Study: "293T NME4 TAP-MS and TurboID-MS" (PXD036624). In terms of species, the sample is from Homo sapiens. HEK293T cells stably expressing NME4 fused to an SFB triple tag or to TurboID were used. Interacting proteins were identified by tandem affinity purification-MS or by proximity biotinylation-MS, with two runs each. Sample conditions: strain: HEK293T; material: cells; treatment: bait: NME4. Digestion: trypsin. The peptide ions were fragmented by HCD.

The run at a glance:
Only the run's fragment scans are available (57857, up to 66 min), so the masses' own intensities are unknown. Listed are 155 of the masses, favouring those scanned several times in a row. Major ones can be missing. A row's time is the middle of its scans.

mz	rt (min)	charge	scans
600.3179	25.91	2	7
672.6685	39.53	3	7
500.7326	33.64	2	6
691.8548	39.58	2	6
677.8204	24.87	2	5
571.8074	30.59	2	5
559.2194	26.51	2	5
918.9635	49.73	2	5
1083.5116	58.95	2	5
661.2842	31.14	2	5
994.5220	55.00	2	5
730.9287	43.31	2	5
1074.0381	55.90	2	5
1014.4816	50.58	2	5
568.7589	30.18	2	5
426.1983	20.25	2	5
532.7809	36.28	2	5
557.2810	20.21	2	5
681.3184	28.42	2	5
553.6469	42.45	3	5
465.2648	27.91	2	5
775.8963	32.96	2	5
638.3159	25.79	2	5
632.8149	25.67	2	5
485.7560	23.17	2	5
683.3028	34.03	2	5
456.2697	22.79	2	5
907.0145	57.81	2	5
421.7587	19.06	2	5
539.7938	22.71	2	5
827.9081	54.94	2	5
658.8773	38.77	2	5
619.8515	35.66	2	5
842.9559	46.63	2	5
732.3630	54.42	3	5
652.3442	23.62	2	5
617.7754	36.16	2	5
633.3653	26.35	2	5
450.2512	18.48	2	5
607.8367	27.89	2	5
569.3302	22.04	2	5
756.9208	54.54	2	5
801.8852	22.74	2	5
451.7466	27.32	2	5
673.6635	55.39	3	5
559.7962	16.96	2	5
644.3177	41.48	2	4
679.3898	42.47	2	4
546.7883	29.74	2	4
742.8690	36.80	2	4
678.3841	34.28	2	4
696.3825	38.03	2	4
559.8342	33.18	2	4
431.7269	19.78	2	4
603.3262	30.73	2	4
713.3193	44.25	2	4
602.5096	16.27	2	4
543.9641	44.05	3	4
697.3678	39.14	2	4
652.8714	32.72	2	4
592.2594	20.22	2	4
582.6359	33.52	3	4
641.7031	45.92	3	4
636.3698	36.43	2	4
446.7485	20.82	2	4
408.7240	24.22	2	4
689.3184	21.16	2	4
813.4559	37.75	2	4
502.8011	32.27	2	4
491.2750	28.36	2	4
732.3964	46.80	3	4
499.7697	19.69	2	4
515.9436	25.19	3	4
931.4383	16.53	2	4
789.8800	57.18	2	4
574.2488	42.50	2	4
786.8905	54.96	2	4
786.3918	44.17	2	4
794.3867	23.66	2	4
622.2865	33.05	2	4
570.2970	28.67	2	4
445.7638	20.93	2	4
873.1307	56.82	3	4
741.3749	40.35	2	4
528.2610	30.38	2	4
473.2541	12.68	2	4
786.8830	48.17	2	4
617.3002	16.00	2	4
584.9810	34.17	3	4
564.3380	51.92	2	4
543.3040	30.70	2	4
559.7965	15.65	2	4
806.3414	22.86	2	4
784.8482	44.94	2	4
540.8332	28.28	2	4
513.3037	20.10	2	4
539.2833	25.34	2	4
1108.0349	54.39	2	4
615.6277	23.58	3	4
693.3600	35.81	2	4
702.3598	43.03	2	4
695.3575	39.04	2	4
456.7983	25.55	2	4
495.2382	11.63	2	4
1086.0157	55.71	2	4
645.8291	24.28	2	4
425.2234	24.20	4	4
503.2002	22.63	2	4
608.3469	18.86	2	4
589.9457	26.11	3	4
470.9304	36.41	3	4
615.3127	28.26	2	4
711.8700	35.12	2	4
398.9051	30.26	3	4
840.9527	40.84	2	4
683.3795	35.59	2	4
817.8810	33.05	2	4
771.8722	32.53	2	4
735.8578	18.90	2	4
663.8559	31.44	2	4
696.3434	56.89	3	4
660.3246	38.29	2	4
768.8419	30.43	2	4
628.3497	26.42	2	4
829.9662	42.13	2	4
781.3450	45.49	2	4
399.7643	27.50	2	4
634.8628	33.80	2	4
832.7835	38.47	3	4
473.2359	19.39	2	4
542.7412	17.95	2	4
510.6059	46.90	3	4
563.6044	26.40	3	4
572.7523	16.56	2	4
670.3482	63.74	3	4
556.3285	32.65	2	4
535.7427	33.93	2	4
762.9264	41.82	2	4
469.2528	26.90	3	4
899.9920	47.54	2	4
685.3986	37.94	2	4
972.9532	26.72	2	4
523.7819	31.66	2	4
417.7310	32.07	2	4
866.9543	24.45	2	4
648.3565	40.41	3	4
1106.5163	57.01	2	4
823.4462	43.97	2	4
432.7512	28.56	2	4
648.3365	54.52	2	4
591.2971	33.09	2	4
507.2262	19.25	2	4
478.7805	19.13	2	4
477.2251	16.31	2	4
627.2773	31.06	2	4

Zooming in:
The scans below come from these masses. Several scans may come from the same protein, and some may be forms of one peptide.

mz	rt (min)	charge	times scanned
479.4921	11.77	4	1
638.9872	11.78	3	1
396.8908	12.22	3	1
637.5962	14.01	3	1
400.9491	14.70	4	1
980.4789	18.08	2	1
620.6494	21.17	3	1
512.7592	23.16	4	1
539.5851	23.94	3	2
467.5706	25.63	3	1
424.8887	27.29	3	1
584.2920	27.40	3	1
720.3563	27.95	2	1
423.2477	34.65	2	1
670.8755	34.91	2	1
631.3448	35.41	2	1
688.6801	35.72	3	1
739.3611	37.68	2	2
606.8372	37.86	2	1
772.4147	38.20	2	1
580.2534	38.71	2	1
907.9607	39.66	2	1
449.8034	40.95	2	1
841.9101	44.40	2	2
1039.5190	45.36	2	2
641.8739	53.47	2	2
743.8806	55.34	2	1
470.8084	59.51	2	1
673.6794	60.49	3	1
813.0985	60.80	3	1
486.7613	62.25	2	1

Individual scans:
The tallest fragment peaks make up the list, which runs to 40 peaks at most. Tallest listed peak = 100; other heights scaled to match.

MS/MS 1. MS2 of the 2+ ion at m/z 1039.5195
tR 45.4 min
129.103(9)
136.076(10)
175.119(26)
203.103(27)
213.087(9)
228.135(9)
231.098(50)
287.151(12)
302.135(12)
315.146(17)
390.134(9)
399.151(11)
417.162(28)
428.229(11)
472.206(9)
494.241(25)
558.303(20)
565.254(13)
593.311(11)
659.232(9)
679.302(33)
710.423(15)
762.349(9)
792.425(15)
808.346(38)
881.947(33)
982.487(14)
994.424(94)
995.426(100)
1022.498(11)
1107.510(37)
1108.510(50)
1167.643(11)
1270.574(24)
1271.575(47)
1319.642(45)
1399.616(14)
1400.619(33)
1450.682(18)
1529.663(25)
Ion assignments:
558.303 y(4)
792.425 y(6)
1022.498 y(8)
1319.642 y(11)
1450.682 y(12)
315.146 b(2)
428.229 b(3)
129.103 y(1)-H2O
287.151 a(2)
Peptide call: QWLTVMPAEETPHPWQK
Assignment confidence: 90%
From: Pentatricopeptide repeat-containing protein 1, mitochondrial (PTCD1, O75127)
Probable second peptide in the scan: TEADMEEYIWENSSSER (2+), giving y(1) 175.119, b(2) 231.098, b(3) 302.135, b(4) 417.162, y(6) 679.302, y(7) 808.346, y(8) 994.424, y(9) 1107.510, y(10) 1270.574, y(11) 1399.616

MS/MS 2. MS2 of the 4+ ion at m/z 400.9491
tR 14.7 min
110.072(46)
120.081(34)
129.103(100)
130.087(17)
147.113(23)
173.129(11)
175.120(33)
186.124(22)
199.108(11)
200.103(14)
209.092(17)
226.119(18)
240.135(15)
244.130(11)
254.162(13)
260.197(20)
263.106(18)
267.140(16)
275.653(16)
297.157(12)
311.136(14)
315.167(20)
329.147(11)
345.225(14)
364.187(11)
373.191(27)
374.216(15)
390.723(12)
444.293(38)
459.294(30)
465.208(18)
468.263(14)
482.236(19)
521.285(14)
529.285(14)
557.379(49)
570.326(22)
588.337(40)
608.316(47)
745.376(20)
Ion assignments:
175.120 y(1)
374.216 y(3)
521.285 y(4)
608.316 y(5)
745.376 y(6)
373.191 y(6)++
186.124 b(2)
315.167 b(3)
364.187 y(6)-H2O++
297.157 b(3)-H2O
110.072 immonium H
120.081 immonium F
Peptide call: GKEPDETVHSFAQR
Assignment confidence: 99%
From: Protoporphyrinogen oxidase (PPOX, P50336)

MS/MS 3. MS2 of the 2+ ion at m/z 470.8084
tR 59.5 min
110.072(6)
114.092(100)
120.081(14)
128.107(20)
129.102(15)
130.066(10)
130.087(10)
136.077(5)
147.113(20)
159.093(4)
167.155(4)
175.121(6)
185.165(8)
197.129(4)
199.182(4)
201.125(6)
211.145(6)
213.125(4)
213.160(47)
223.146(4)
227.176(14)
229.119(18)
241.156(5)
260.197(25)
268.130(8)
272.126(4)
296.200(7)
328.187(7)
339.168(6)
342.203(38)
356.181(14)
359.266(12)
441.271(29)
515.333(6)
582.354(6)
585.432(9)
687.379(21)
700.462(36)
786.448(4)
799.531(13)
Ion assignments:
147.113 y(1)
260.197 y(2)
359.266 y(3)
585.432 y(5)
700.462 y(6)
799.531 y(7)
241.156 b(2)
356.181 b(3)
582.354 b(5)
129.102 y(1)-H2O
130.087 y(1)-NH3
223.146 b(2)-H2O
114.092 a(1)
213.160 a(2)
328.187 a(3)
199.182 int(LL-CO)
201.125 int(DL-CO)
227.176 int(LL)
229.119 int(DL)
342.203 int(DLL)
441.271 int(VDLL)
Peptide call: [+42.0106]-VVDLLVIK
Assignment confidence: 85%
Close rivals: something unlisted - 15%
From: NADH dehydrogenase [ubiquinone] 1 alpha subcomplex subunit 6 (NDUFA6, P56556)

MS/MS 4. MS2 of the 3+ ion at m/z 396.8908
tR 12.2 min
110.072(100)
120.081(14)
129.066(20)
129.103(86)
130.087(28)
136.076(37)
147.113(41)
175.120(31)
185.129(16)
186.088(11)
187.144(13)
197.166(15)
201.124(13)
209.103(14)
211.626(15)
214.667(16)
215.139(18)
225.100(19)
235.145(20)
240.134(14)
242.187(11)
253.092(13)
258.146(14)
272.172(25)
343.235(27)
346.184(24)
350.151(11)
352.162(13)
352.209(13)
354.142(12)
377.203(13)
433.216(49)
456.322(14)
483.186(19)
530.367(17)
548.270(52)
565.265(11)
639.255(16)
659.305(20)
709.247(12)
Ion assignments:
147.113 y(1)
377.203 y(3)
548.270 y(5)
242.187 b(2)
343.235 b(3)
456.322 b(4)
129.103 y(1)-H2O
130.087 y(1)-NH3
258.146 y(2)-H2O
659.305 y(6)-NH3
Peptide call: KITIGQGNTEK
Assignment confidence: 99%
From: Monofunctional C1-tetrahydrofolate synthase, mitochondrial (MTHFD1L, Q6UB35)

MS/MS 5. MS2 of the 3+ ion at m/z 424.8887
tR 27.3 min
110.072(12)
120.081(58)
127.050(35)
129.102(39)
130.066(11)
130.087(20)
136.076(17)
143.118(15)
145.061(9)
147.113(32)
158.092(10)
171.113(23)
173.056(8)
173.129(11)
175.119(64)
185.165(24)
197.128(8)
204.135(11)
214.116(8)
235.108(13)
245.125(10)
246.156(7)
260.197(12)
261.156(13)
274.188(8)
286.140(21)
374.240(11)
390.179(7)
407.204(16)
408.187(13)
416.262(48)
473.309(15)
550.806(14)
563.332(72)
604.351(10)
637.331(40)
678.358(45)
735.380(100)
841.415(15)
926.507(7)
Ion assignments:
147.113 y(1)
260.197 y(2)
374.240 y(3)
473.309 y(4)
604.351 y(5)
550.806 y(9)++
173.056 b(2)
129.102 y(1)-H2O
130.087 y(1)-NH3
145.061 a(2)
Peptide call: GDGRPWMVNIK
Assignment confidence: 90%
From: Complex I intermediate-associated protein 30, mitochondrial (NDUFAF1, Q9Y375)

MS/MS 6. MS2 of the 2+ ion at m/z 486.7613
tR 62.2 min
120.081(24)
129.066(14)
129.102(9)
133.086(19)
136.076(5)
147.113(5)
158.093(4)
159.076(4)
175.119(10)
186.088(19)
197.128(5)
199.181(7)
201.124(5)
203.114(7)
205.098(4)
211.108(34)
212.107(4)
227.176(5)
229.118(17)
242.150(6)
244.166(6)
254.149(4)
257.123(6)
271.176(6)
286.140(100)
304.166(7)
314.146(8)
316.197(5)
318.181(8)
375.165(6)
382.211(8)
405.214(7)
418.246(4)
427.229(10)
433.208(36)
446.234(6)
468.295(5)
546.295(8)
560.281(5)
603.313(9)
Ion assignments:
175.119 y(1)
546.295 y(4)
603.313 y(5)
427.229 b(4)
158.093 y(1)-NH3
271.176 y(2)-NH3
Peptide call: [+26.0157]-NTKGEEIR
Assignment confidence: 35%
Close rivals: something unlisted - 65%
From: L-2-hydroxyglutarate dehydrogenase, mitochondrial (L2HGDH, Q9H9P8), if the peptide is right

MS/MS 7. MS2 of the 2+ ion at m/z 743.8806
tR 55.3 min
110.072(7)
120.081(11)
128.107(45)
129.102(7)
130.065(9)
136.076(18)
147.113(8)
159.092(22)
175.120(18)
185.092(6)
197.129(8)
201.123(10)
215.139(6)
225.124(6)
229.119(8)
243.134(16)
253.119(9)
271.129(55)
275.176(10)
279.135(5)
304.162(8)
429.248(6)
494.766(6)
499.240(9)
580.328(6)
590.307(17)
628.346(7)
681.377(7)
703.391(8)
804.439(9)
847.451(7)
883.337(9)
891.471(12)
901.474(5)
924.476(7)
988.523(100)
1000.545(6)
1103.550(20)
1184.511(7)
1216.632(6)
Ion assignments:
175.120 y(1)
590.307 y(4)
703.391 y(5)
804.439 y(6)
891.471 y(7)
988.523 y(8)
494.766 y(8)++
1103.550 y(9)
1216.632 y(10)
271.129 b(2)
499.240 b(4)
253.119 b(2)-H2O
128.107 a(1)
243.134 a(2)
185.092 int(PS)
197.129 int(TI-H2O)
201.123 int(DI-CO)
215.139 int(TI)
229.119 int(DI)
159.092 immonium W
Peptide call: [+42.0106]-LDIDPSTITWQR
Assignment confidence: 75%
Close rivals: something unlisted - 25%
From: Monofunctional C1-tetrahydrofolate synthase, mitochondrial (MTHFD1L, Q6UB35), if the peptide is right

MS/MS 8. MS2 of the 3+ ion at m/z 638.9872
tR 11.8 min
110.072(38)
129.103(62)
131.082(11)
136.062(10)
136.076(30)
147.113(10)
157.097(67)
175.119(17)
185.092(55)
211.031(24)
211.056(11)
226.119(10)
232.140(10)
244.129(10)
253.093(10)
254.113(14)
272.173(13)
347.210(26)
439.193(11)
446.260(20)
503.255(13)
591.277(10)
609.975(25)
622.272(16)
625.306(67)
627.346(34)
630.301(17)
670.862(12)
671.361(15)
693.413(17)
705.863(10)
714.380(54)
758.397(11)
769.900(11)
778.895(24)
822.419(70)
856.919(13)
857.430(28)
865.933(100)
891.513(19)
Ion assignments:
175.119 y(1)
272.173 y(2)
693.413 y(6)
347.210 y(6)++
891.513 y(8)
446.260 y(8)++
627.346 y(11)++
670.862 y(12)++
714.380 y(13)++
778.895 y(14)++
822.419 y(15)++
865.933 y(16)++
609.975 y(17)+++
185.092 b(2)
705.863 y(13)-NH3++
769.900 y(14)-H2O++
856.919 y(16)-H2O++
857.430 y(16)-NH3++
254.113 b(3)-H2O
157.097 a(2)
244.129 a(3)
226.119 int(PQ)
110.072 immonium H
671.361 y(12)++ 13C
Peptide call: SPSSESSPQHPTPPARPR
Assignment confidence: 99%
From: Dual specificity mitogen-activated protein kinase kinase 7 (MAP2K7, O14733)

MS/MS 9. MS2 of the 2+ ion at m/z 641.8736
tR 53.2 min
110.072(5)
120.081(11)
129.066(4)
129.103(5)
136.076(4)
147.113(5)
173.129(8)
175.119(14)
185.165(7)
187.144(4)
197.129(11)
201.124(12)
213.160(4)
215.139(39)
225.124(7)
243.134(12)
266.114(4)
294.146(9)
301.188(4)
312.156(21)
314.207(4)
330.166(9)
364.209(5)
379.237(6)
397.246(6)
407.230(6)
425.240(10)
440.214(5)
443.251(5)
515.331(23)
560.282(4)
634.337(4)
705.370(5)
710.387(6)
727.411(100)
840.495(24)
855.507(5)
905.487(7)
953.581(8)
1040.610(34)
Ion assignments:
175.119 y(1)
515.331 y(4)
727.411 y(6)
364.209 y(6)++
840.495 y(7)
953.581 y(8)
1040.610 y(9)
243.134 b(2)
330.166 b(3)
443.251 b(4)
710.387 y(6)-NH3
225.124 b(2)-H2O
312.156 b(3)-H2O
425.240 b(4)-H2O
215.139 a(2)
173.129 int(IS-CO)
201.124 int(IS)
314.207 int(ISL)
440.214 int(LPDN)
Peptide call: EISLLPDNLLR
Assignment confidence: 99%
From: [Pyruvate dehydrogenase (acetyl-transferring)] kinase isozyme 1, mitochondrial (PDK1, Q15118)

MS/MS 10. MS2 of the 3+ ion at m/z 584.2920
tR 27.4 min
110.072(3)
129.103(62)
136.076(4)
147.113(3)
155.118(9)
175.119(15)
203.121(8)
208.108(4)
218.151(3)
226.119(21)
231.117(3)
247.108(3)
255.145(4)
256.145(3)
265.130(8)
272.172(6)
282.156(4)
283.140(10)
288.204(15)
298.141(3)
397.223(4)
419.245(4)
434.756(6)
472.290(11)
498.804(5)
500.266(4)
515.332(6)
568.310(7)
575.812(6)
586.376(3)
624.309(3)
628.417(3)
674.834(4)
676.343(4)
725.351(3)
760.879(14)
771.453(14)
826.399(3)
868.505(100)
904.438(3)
Ion assignments:
175.119 y(1)
419.245 y(3)
624.309 y(11)++
674.834 y(12)++
725.351 y(13)++
760.879 y(14)++
826.399 y(15)++
231.117 b(2)
203.121 a(2)
Peptide call: VMATTGGTNLRDDIMR
Assignment confidence: 90%
From: Probable ATP-dependent RNA helicase DDX6 (DDX6, P26196)

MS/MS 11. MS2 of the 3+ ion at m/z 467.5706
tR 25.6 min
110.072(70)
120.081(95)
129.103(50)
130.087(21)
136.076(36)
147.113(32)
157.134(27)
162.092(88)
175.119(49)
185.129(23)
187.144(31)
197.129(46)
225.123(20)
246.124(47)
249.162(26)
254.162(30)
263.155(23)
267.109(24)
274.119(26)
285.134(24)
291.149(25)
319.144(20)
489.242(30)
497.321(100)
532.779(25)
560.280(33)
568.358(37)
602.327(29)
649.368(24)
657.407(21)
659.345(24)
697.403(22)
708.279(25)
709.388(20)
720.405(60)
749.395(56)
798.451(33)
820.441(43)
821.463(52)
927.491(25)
Ion assignments:
147.113 y(1)
497.321 y(4)
249.162 y(4)++
568.358 y(5)
697.403 y(6)
798.451 y(7)
927.491 y(8)
532.779 y(9)++
129.103 y(1)-H2O
130.087 y(1)-NH3
319.144 b(2)-H2O
162.092 a(1)
110.072 immonium H
120.081 immonium F
Peptide call: [+42.0106]-FFHETEAPRPK
Assignment confidence: 75%
Close rivals: something unlisted - 25%
From: NADH dehydrogenase [ubiquinone] 1 alpha subcomplex subunit 6 (NDUFA6, P56556), if the peptide is right

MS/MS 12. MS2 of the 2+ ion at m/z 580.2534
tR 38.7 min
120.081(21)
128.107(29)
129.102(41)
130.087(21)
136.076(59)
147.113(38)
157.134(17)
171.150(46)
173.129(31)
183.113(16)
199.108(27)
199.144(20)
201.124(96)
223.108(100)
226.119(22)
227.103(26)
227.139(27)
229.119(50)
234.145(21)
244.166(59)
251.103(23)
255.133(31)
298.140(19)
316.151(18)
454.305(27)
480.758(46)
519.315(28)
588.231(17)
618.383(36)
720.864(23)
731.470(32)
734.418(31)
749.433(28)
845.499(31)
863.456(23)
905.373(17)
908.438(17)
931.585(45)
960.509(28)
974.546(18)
Ion assignments:
147.113 y(1)
905.373 y(7)
255.133 b(2)
129.102 y(1)-H2O
130.087 y(1)-NH3
227.139 a(2)
136.076 immonium Y
Peptide call: [+26.0157]-IDYGEYMDK
Assignment confidence: 35%
Close rivals: something unlisted - 65%
From: Single-stranded DNA-binding protein, mitochondrial (SSBP1, Q04837), if the peptide is right

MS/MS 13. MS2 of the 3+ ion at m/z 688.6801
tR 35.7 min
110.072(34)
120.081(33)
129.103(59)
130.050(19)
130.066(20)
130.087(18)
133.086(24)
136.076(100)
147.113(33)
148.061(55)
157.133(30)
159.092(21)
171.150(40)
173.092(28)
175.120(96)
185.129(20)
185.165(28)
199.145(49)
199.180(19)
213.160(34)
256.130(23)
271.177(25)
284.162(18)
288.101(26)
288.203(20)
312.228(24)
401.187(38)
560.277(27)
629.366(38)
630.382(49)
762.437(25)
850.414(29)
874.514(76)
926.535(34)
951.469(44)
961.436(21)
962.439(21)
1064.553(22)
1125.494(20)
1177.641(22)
Ion assignments: none
Peptide call: no confident match

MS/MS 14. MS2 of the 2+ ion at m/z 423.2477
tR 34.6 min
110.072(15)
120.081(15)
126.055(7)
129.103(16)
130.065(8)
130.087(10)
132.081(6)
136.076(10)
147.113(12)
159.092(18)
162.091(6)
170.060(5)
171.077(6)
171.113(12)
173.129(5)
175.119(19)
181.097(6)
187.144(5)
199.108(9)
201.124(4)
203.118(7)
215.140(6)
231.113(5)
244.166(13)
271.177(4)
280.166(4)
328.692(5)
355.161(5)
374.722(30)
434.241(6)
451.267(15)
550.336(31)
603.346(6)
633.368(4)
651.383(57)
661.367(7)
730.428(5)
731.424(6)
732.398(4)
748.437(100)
Ion assignments:
175.119 y(1)
451.267 y(3)
550.336 y(4)
651.383 y(5)
748.437 y(6)
374.722 y(6)++
271.177 y(2)-NH3
434.241 y(3)-NH3
633.368 y(5)-H2O
730.428 y(6)-H2O
171.113 int(PT-CO)
173.129 int(TV-CO)
181.097 int(PT-H2O)
199.108 int(PT)
201.124 int(TV)
136.076 immonium Y
Peptide call: PPTVYLR
Assignment confidence: 99%
From: Probable cysteine--tRNA ligase, mitochondrial (CARS2, Q9HA77)

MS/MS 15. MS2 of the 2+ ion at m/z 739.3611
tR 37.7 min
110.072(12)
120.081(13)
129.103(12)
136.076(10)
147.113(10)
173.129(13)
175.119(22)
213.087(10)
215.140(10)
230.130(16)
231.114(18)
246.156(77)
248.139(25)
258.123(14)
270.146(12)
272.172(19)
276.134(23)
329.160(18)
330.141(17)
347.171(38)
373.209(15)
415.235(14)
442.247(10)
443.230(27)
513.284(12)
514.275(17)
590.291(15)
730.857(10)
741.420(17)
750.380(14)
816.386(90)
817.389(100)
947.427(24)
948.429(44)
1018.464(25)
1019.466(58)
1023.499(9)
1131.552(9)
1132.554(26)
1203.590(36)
Ion assignments:
175.119 y(1)
246.156 y(2)
590.291 y(6)
816.386 y(8)
947.427 y(9)
1018.464 y(10)
1131.552 y(11)
276.134 b(2)
347.171 b(3)
258.123 b(2)-H2O
329.160 b(3)-H2O
442.247 b(4)-H2O
443.230 b(4)-NH3
513.284 b(5)-H2O
248.139 a(2)
120.081 immonium F
Peptide call: QFALAMPEATGDAR
Assignment confidence: 99%
From: Probable cysteine--tRNA ligase, mitochondrial (CARS2, Q9HA77)

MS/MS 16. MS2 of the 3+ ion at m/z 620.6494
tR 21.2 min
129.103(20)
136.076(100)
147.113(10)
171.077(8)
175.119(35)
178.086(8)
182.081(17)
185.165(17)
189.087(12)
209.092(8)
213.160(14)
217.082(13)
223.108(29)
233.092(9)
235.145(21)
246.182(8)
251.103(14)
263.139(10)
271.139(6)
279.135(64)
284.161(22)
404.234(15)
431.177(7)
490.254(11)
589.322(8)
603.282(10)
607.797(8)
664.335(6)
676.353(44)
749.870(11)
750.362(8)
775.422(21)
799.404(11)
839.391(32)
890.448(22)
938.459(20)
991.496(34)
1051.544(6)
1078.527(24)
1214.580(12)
Ion assignments:
175.119 y(1)
775.422 y(6)
1214.580 y(11)
607.797 y(11)++
664.335 y(12)++
749.870 y(14)++
799.404 y(15)++
263.139 b(2)
235.145 a(2)
271.139 int(VGN)
136.076 immonium Y
Peptide call: VYVGNLGNNGN[-17.0265]KTELER
Assignment confidence: 15%
Close rivals: VYVGNLGN[-17.0265]NGNKTELER - 15%; VYVGNLGNN[-17.0265]GNKTELER - 15%; something unlisted - 55%
From: Serine/arginine-rich splicing factor 3 (SRSF3, P84103), if the peptide is right

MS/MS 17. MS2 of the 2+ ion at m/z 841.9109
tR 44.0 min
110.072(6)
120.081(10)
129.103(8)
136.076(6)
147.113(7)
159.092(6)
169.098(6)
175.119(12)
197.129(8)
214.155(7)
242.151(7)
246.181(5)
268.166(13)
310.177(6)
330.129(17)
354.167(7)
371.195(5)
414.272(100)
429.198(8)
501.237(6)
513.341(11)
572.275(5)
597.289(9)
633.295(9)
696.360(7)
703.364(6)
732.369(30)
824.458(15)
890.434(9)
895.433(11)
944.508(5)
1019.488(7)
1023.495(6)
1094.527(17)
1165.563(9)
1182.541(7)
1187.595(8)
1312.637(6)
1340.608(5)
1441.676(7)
Ion assignments:
175.119 y(1)
732.369 y(6)
895.433 y(7)
1023.495 y(8)
1094.527 y(9)
1165.563 y(10)
1312.637 y(11)
1441.676 y(12)
242.151 b(2)
371.195 b(3)
354.167 b(3)-NH3
501.237 b(4)-NH3
572.275 b(5)-NH3
214.155 a(2)
120.081 immonium F
136.076 immonium Y
Peptide call: QLEFAAQYPPTFDR
Assignment confidence: 99%
From: Pentatricopeptide repeat-containing protein 1, mitochondrial (PTCD1, O75127)
Probable second peptide in the scan: GIVNLNELQSSDGPLK (2+), giving y(1) 147.113, y(4) 414.272, y(7) 703.364, y(9) 944.508, y(11) 1187.595

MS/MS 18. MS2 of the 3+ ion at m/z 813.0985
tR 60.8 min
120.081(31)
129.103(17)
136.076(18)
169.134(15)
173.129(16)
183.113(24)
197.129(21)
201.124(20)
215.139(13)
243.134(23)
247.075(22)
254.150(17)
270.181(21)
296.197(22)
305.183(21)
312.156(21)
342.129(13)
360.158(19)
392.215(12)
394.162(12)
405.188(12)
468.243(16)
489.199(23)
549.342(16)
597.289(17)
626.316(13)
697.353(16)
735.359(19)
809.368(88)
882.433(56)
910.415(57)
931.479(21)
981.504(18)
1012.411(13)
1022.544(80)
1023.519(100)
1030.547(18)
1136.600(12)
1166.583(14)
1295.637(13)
Ion assignments:
305.183 y(3)
468.243 y(4)
597.289 y(5)
809.368 y(7)
405.188 y(7)++
910.415 y(8)
201.124 b(2)
735.359 b(6)
931.479 b(8)
1030.547 b(9)
129.103 y(1)-H2O
183.113 b(2)-H2O
312.156 b(3)-H2O
173.129 a(2)
169.134 int(PV-CO)
197.129 int(PV)
215.139 int(TI)
243.134 int(LE)
270.181 int(VLG)
296.197 int(PVV)
342.129 int(PDE)
394.162 int(TEY)
136.076 immonium Y
Peptide call: VTEYLEPVVLGTIITPDEYTGK
Assignment confidence: 99%
From: Translation factor GUF1, mitochondrial (GUF1, Q8N442)

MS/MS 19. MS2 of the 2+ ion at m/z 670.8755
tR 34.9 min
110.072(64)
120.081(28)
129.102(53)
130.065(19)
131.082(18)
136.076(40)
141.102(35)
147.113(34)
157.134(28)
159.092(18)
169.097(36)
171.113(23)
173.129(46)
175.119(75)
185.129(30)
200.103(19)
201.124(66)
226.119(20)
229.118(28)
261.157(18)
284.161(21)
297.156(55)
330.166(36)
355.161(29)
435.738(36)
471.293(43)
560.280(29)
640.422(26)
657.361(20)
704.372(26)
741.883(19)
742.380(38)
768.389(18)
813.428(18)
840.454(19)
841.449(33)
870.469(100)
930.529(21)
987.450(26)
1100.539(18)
Ion assignments:
147.113 y(1)
261.157 y(2)
471.293 y(4)
657.361 y(6)
201.124 b(2)
330.166 b(3)
870.469 b(8)
129.102 y(1)-H2O
768.389 y(7)-NH3
173.129 a(2)
Peptide call: SLELIQGEPLNK
Assignment confidence: 99%
From: Ankyrin repeat and KH domain-containing protein 1 (ANKHD1, Q8IWZ3)

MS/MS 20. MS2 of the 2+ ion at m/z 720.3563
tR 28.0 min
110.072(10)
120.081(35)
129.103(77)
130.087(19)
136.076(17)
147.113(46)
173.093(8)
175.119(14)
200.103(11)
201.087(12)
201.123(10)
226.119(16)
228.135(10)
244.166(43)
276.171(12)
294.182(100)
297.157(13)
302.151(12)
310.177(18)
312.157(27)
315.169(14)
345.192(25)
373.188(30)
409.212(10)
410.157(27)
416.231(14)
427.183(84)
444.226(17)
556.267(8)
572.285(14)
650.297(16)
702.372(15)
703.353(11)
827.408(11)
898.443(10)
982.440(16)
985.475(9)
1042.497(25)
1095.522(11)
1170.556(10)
Ion assignments:
147.113 y(1)
310.177 y(2)
982.440 y(8)
1095.522 y(9)
129.103 y(1)-H2O
130.087 y(1)-NH3
650.297 y(5)-NH3
556.267 b(5)-NH3
136.076 immonium Y
Peptide call: TDKLDEALEDYK
Assignment confidence: 90%
From: Tetratricopeptide repeat protein 1 (TTC1, Q99614)

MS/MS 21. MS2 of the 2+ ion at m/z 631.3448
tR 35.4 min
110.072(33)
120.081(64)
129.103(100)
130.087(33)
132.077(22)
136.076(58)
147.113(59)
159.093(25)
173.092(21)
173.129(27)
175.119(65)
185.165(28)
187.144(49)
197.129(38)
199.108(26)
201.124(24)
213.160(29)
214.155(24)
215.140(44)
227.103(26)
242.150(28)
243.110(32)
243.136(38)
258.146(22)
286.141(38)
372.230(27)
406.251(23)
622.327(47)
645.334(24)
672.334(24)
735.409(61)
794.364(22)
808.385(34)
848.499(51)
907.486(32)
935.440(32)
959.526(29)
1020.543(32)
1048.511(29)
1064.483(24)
Ion assignments:
147.113 y(1)
406.251 y(3)
622.327 y(5)
735.409 y(6)
848.499 y(7)
286.141 b(3)
129.103 y(1)-H2O
130.087 y(1)-NH3
959.526 y(8)-NH3
258.146 a(3)
Peptide call: DGLQLLTDMKK
Assignment confidence: 99%
From: Pentatricopeptide repeat-containing protein 1, mitochondrial (PTCD1, O75127)

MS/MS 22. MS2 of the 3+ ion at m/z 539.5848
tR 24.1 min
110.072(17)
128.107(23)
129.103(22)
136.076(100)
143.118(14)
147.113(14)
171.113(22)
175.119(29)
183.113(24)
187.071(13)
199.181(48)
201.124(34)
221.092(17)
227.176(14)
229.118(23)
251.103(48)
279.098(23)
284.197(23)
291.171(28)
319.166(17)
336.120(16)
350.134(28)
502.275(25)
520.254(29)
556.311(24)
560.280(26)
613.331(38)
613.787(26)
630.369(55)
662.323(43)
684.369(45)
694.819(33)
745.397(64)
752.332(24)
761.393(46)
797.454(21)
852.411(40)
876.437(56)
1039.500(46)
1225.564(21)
Ion assignments:
175.119 y(1)
502.275 y(4)
630.369 y(5)
745.397 y(6)
876.437 y(7)
1039.500 y(8)
520.254 y(8)++
1225.564 y(10)
694.819 y(11)++
752.332 y(12)++
229.118 b(2)
201.124 a(2)
187.071 int(GE)
221.092 int(YG)
251.103 int(DY-CO)
279.098 int(DY)
336.120 int(DYG)
350.134 int(YGE)
136.076 immonium Y
Peptide call: IDYGEYMDKNNVR
Assignment confidence: 99%
From: Single-stranded DNA-binding protein, mitochondrial (SSBP1, Q04837)

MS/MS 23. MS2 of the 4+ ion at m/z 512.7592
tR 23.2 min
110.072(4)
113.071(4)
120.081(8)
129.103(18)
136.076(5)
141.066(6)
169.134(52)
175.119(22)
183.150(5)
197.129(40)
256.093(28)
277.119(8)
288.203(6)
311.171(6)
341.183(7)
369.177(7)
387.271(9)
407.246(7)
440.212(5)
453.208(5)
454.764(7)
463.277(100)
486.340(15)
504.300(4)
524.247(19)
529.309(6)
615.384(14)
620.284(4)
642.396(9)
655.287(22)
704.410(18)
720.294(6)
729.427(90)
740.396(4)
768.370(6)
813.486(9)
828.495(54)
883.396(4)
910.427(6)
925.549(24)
Ion assignments:
175.119 y(1)
704.410 y(6)
120.081 immonium F
Peptide call: VKEDPDQGESMKPLTFAR
Assignment confidence: 60%
Close rivals: something unlisted - 40%
From: Glycosyltransferase 8 domain-containing protein 1 (GLT8D1, Q68CQ7), if the peptide is right
Probable second peptide in the scan: VPVNEVVIR (2+), giving b(2) 197.129, y(2) 288.203, y(3) 387.271, y(4) 486.340, y(5) 615.384, y(6) 729.427, y(7) 828.495, y(8) 925.549

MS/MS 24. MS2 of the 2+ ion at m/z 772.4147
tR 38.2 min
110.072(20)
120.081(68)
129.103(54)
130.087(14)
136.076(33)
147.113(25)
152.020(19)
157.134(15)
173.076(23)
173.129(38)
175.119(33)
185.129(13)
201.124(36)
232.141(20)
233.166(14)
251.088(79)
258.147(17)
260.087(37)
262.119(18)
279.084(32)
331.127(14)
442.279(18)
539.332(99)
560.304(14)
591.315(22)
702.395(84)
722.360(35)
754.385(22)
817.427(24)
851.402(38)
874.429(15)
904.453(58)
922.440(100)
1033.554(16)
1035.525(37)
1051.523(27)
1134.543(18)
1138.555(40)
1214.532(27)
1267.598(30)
Ion assignments:
147.113 y(1)
560.304 y(5)
201.124 b(2)
129.103 y(1)-H2O
130.087 y(1)-NH3
258.147 y(2)-NH3
173.129 a(2)
110.072 immonium H
136.076 immonium Y
Peptide call: SLLEQYHLGLDQK
Assignment confidence: 60%
Close rivals: ADNKLDINLERSR - 10%; something unlisted - 30%
From: Beta-glucuronidase (GUSB, P08236), if the peptide is right

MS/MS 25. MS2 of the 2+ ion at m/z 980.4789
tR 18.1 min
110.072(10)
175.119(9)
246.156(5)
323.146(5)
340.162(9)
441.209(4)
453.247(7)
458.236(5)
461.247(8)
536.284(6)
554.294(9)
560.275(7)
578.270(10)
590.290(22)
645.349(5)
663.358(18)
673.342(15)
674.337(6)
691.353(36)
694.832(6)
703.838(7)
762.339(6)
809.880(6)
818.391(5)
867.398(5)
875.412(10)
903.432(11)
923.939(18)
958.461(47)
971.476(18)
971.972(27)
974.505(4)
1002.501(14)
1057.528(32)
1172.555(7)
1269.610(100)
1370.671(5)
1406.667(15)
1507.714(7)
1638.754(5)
Ion assignments:
175.119 y(1)
246.156 y(2)
461.247 y(4)
590.290 y(5)
762.339 y(7)
958.461 y(9)
1057.528 y(10)
1172.555 y(11)
1269.610 y(12)
1406.667 y(13)
703.838 y(13)++
1507.714 y(14)
818.391 y(15)++
875.412 y(16)++
923.939 y(17)++
453.247 b(4)
554.294 b(5)
691.353 b(6)
903.432 b(8)
1002.501 b(9)
1370.671 b(13)
578.270 y(11)-NH3++
694.832 y(13)-H2O++
809.880 y(15)-NH3++
536.284 b(5)-H2O
673.342 b(6)-H2O
663.358 a(6)
974.505 a(9)
971.476 precursor-H2O++
971.972 precursor-NH3++
340.162 int(PNQ)
441.209 int(PNQT)
110.072 immonium H
Peptide call: LPNQTHPDVPVGDESQAR
Assignment confidence: 99%
From: Serine--tRNA ligase, mitochondrial (SARS2, Q9NP81)

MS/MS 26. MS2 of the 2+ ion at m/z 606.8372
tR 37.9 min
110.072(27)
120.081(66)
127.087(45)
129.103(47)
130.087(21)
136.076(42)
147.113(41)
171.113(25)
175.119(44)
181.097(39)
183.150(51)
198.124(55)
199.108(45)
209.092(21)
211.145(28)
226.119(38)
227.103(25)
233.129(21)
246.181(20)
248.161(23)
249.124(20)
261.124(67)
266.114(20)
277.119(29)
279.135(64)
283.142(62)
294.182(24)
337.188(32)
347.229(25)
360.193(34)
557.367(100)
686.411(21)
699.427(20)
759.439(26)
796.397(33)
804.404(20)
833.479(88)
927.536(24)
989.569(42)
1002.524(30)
Ion assignments:
147.113 y(1)
248.161 y(2)
927.536 y(8)
171.113 b(2)
129.103 y(1)-H2O
130.087 y(1)-NH3
Peptide call: LGDPQNRIATK
Assignment confidence: 30%
Close rivals: [+26.0157]-LADQSGLDVIR - 25%; something unlisted - 45%

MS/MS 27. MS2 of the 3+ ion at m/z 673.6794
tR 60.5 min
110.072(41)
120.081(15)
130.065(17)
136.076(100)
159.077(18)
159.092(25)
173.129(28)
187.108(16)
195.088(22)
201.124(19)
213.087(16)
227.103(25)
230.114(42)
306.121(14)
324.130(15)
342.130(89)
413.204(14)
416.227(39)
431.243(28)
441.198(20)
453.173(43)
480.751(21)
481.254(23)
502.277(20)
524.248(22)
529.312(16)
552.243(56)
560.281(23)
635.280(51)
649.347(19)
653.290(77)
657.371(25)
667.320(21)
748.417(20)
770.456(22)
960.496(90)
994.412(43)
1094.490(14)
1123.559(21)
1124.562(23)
Ion assignments:
416.227 y(4)
529.312 y(5)
657.371 y(6)
770.456 y(7)
201.124 b(2)
173.129 a(2)
136.076 immonium Y
Peptide call: SIGMDPSDIYAVIQIPGSR
Assignment confidence: 90%
From: Zinc finger CCHC domain-containing protein 3 (ZCCHC3, Q9NUD5)
Probable second peptide in the scan: HGEEVTPEDVLSAAMYPDVFAHFK (4+), giving b(2) 195.088, b(3) 324.130, y(3) 431.243, b(4) 453.173, y(4) 502.277, b(5) 552.243, y(5) 649.347, b(6) 653.290, y(6) 748.417, y(8) 960.496, b(9) 994.412, y(9) 1123.559

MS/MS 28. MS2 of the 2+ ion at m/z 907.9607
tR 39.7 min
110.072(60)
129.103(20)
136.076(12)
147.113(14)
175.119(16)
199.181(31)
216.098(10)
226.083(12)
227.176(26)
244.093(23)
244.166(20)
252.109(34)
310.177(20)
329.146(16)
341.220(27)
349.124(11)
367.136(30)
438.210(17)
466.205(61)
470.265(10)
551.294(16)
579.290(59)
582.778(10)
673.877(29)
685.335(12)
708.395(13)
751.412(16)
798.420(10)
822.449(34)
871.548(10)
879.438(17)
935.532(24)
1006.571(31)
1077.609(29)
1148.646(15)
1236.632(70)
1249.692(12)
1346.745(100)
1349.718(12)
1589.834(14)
Ion assignments:
147.113 y(1)
310.177 y(2)
708.395 y(6)
1236.632 y(11)
1349.718 y(12)
252.109 b(2)
367.136 b(3)
466.205 b(4)
579.290 b(5)
582.778 b(11)++
129.103 y(1)-H2O
349.124 b(3)-H2O
438.210 a(4)
551.294 a(5)
329.146 int(NDV)
110.072 immonium H
136.076 immonium Y
Peptide call: HNDVIPTMAQGVIEYK
Assignment confidence: 99%
From: [Pyruvate dehydrogenase (acetyl-transferring)] kinase isozyme 1, mitochondrial (PDK1, Q15118)

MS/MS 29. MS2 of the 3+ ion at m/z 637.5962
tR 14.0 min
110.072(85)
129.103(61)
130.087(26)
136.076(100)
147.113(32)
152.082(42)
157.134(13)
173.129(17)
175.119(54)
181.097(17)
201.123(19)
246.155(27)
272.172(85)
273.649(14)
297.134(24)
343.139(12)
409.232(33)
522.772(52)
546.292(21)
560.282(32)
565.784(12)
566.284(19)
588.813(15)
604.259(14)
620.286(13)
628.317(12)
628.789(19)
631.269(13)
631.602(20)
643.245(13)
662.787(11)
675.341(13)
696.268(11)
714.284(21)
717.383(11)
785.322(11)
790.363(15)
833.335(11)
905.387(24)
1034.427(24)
Ion assignments:
175.119 y(1)
272.172 y(2)
409.232 y(3)
546.292 y(4)
273.649 y(4)++
675.341 y(5)
790.363 y(6)
905.387 y(7)
1034.427 y(8)
343.139 b(2)
643.245 b(5)
714.284 b(6)
696.268 b(6)-H2O
152.082 a(1)
110.072 immonium H
136.076 immonium Y
Peptide call: [+42.0106]-HYNGEAYEDDEHHPR
Assignment confidence: 80%
Close rivals: something unlisted - 20%
From: DnaJ homolog subfamily A member 1 (DNAJA1, P31689), if the peptide is right

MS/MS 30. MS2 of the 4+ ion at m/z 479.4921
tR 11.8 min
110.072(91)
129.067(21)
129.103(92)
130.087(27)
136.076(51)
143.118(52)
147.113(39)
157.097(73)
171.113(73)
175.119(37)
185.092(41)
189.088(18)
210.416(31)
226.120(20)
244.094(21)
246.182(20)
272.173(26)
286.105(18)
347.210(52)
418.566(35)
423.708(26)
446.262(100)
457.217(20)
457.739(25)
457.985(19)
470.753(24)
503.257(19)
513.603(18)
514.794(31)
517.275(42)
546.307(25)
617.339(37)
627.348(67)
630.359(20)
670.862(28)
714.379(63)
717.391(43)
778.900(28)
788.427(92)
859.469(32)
The same neutral mass as scan 8, at another charge and at about the same time. The peaks in common include that scan's y(1), y(2), y(6)++, y(8)++, y(11)++, y(12)++, y(13)++ and y(14)++.
Ion assignments:
175.119 y(1)
272.173 y(2)
347.210 y(6)++
446.262 y(8)++
514.794 y(9)++
627.348 y(11)++
418.566 y(11)+++
670.862 y(12)++
714.379 y(13)++
778.900 y(14)++
185.092 b(2)
157.097 a(2)
226.120 int(PQ)
110.072 immonium H
Peptide call: SPSSESSPQHPTPPARPR
Assignment confidence: 99%
From: Dual specificity mitogen-activated protein kinase kinase 7 (MAP2K7, O14733)

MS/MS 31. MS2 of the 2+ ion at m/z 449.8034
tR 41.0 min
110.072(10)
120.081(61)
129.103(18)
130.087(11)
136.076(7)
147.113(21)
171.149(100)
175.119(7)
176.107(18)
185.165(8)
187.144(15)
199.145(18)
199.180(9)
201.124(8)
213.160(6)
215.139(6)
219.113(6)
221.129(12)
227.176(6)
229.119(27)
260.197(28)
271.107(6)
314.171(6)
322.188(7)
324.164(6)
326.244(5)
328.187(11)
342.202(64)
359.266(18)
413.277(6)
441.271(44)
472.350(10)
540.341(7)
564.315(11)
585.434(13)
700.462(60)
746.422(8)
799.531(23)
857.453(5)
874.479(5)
Against scan 3, the neutral mass is about 42.01 Da lighter. Recurring here: that scan's y(1), y(2), y(3), y(5), y(6) and y(7). Shifted by that mass: that scan's b(2) to 199.145, b(3) to 314.171, b(5) to 540.341.
Ion assignments:
147.113 y(1)
260.197 y(2)
359.266 y(3)
472.350 y(4)
585.434 y(5)
700.462 y(6)
799.531 y(7)
199.145 b(2)
314.171 b(3)
540.341 b(5)
129.103 y(1)-H2O
130.087 y(1)-NH3
171.149 a(2)
185.165 int(LV-CO)
199.180 int(LL-CO)
201.124 int(DL-CO)
213.160 int(LV)
227.176 int(LL)
229.119 int(DL)
326.244 int(LLV)
328.187 int(VDL)
342.202 int(DLL)
441.271 int(VDLL)
Peptide call: VVDLLVIK
Assignment confidence: 99%
From: NADH dehydrogenase [ubiquinone] 1 alpha subcomplex subunit 6 (NDUFA6, P56556)

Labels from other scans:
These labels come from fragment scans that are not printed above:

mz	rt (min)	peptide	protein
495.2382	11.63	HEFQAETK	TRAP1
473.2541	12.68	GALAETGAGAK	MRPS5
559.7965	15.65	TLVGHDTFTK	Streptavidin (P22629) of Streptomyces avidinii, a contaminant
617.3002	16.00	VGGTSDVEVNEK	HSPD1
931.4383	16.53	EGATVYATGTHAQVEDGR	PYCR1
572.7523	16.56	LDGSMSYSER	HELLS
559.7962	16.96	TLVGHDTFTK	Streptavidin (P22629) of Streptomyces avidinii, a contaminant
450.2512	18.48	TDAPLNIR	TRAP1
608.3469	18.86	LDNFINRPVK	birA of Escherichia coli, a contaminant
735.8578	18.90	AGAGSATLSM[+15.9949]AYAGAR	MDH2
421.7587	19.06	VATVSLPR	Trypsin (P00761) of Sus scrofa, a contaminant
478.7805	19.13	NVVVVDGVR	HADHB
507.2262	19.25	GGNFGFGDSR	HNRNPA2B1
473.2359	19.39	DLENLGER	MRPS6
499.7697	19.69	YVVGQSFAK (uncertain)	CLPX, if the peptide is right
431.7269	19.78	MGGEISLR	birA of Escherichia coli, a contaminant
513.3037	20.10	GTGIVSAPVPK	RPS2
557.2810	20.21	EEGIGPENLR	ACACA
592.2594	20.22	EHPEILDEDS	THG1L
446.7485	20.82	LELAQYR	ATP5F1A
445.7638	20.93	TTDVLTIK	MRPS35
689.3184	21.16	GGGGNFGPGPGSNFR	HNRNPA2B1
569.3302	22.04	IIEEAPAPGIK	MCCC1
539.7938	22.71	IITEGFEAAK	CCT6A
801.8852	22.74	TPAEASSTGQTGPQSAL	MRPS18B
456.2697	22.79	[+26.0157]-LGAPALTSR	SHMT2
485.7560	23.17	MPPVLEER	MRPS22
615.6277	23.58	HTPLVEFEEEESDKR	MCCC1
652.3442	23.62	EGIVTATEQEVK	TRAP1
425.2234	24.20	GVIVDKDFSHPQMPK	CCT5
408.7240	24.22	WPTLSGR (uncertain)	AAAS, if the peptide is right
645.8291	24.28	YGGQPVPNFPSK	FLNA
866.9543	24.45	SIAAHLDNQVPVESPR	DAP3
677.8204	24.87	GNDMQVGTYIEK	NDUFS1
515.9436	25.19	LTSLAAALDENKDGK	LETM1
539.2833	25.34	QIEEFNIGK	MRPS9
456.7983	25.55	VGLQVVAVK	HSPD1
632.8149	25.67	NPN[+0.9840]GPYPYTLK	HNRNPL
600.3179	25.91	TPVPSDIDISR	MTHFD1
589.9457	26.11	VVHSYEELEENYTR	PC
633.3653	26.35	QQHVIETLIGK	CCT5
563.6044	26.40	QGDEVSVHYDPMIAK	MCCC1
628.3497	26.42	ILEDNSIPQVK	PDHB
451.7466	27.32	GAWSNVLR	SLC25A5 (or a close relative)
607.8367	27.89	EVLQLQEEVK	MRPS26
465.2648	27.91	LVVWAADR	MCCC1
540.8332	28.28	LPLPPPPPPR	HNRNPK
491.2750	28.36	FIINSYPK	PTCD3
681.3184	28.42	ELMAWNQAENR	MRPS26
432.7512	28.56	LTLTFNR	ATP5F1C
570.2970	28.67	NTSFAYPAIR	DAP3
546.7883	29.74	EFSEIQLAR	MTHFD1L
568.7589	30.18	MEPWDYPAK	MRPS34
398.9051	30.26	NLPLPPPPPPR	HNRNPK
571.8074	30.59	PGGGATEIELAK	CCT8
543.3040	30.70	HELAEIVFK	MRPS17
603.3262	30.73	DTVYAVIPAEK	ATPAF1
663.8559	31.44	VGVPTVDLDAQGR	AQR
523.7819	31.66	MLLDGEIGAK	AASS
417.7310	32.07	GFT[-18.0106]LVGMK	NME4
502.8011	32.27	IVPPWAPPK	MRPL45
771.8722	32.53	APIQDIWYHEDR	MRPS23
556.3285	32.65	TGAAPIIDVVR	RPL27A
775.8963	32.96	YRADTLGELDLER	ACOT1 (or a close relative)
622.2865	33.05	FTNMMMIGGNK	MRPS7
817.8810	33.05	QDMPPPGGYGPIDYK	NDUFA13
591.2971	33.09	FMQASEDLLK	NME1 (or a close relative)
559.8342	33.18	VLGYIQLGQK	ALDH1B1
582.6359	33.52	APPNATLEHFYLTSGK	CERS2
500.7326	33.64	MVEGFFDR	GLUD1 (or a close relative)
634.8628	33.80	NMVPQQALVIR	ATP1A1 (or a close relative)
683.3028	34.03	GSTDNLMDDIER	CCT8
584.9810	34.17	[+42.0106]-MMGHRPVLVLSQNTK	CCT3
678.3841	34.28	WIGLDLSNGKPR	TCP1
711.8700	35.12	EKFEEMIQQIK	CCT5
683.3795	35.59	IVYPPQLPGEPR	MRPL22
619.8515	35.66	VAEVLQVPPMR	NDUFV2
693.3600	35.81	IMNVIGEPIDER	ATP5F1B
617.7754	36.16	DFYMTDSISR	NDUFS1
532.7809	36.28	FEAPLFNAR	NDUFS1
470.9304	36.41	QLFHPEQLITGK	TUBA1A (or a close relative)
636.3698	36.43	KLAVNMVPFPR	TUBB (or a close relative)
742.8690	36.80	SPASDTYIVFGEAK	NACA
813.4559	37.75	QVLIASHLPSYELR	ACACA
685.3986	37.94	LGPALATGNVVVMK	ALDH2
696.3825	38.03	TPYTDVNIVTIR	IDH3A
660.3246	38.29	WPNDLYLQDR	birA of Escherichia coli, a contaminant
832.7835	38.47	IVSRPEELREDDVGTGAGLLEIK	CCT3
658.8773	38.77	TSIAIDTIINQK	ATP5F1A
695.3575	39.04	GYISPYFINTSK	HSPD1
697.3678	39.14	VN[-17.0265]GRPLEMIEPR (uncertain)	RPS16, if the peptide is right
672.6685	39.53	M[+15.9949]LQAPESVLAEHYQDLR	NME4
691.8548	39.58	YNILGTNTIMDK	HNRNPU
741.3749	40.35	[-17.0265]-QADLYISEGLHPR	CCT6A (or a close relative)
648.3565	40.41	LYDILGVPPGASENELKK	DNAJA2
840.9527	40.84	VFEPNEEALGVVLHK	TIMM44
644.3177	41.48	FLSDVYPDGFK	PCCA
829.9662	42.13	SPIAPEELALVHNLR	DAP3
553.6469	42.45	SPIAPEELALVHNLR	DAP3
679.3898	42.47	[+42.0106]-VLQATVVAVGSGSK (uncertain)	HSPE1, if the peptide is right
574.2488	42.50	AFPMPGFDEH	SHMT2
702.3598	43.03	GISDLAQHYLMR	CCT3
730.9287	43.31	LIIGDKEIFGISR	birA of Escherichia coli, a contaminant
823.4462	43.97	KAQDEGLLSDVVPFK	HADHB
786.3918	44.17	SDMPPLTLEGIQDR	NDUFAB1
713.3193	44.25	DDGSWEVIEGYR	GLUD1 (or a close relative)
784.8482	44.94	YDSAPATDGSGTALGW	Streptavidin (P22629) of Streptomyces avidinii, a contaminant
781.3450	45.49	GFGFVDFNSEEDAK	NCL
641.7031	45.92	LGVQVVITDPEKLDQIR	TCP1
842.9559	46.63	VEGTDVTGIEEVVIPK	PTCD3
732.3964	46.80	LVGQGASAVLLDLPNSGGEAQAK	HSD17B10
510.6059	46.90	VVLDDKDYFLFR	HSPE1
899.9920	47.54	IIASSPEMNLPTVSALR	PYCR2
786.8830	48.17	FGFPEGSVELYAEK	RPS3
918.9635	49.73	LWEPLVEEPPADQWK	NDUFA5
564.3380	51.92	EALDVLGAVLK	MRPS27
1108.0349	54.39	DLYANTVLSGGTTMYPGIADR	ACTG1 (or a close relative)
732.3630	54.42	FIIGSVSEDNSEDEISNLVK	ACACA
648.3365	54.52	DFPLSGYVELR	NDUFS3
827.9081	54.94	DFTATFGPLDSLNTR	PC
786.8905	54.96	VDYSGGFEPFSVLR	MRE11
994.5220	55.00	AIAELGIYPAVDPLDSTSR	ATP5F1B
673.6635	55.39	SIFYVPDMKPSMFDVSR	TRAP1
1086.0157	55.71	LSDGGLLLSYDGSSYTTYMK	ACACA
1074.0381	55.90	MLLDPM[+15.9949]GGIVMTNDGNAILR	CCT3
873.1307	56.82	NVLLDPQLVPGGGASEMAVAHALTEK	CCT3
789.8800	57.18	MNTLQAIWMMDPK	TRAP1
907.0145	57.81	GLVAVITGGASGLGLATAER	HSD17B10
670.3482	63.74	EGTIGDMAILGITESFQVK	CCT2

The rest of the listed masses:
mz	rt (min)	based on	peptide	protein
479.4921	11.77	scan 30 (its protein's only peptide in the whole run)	SPSSESSPQHPTPPARPR	MAP2K7 (rests on one peptide)
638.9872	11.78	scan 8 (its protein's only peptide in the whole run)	SPSSESSPQHPTPPARPR	MAP2K7 (rests on one peptide)
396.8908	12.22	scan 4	KITIGQGNTEK	MTHFD1L
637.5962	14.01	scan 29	[+42.0106]-HYNGEAYEDDEHHPR (uncertain)	DNAJA1, if the peptide is right
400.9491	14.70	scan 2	GKEPDETVHSFAQR	PPOX
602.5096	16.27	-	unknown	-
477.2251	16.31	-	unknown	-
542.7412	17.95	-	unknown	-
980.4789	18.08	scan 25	LPNQTHPDVPVGDESQAR	SARS2
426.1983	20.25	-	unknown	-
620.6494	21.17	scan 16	VYVGNLGNNGN[-17.0265]KTELER (only a guess)	SRSF3, if the peptide is right
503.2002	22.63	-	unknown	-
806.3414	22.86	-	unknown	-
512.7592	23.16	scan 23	VKEDPDQGESMKPLTFAR (uncertain)	GLT8D1, if the peptide is right
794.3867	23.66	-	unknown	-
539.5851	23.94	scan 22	IDYGEYMDKNNVR	SSBP1
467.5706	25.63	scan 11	[+42.0106]-FFHETEAPRPK (uncertain)	NDUFA6, if the peptide is right
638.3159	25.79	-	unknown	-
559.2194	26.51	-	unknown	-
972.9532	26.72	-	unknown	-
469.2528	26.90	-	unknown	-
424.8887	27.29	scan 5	GDGRPWMVNIK	NDUFAF1
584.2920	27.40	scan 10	VMATTGGTNLRDDIMR	DDX6
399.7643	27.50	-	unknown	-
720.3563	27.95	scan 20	TDKLDEALEDYK	TTC1
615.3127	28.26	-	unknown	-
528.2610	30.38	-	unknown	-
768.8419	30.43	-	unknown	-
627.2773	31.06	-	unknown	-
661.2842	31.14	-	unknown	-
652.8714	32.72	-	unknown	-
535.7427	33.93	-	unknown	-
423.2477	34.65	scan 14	PPTVYLR	CARS2
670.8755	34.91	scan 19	SLELIQGEPLNK	ANKHD1
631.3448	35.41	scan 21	DGLQLLTDMKK	PTCD1
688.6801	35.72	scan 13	unknown	-
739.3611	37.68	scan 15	QFALAMPEATGDAR	CARS2
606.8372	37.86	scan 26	LGDPQNRIATK (only a guess)	-
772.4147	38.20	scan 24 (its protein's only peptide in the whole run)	SLLEQYHLGLDQK (uncertain)	GUSB, if the peptide is right (rests on one peptide)
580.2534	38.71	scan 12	[+26.0157]-IDYGEYMDK (only a guess)	SSBP1, if the peptide is right
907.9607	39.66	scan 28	HNDVIPTMAQGVIEYK	PDK1
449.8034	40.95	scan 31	VVDLLVIK	NDUFA6
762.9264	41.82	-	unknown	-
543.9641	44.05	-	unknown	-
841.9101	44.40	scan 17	QLEFAAQYPPTFDR	PTCD1
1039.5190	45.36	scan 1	QWLTVMPAEETPHPWQK	PTCD1
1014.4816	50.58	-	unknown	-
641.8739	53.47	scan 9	EISLLPDNLLR	PDK1
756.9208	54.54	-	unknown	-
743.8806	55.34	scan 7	[+42.0106]-LDIDPSTITWQR (uncertain)	MTHFD1L, if the peptide is right
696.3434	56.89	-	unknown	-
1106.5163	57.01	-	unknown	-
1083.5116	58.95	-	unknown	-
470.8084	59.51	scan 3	[+42.0106]-VVDLLVIK	NDUFA6
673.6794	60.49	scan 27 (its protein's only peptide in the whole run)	SIGMDPSDIYAVIQIPGSR	ZCCHC3 (rests on one peptide)
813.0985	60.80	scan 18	VTEYLEPVVLGTIITPDEYTGK	GUF1
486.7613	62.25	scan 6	[+26.0157]-NTKGEEIR (only a guess)	L2HGDH, if the peptide is right

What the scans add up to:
- Scans 1, 17 and 21: 3 peptides of Pentatricopeptide repeat-containing protein 1, mitochondrial (PTCD1, O75127). These scans cover residues 570-580, 627-640 and 660-676 of its 700 residues.
- Scans 9 and 28: 2 peptides of [Pyruvate dehydrogenase (acetyl-transferring)] kinase isozyme 1, mitochondrial (PDK1, Q15118). These scans cover residues 93-103 and 149-164 of its 436 residues.
- Scans 14 and 15: 2 peptides of Probable cysteine--tRNA ligase, mitochondrial (CARS2, Q9HA77). These scans cover residues 158-164 and 499-512 of its 564 residues.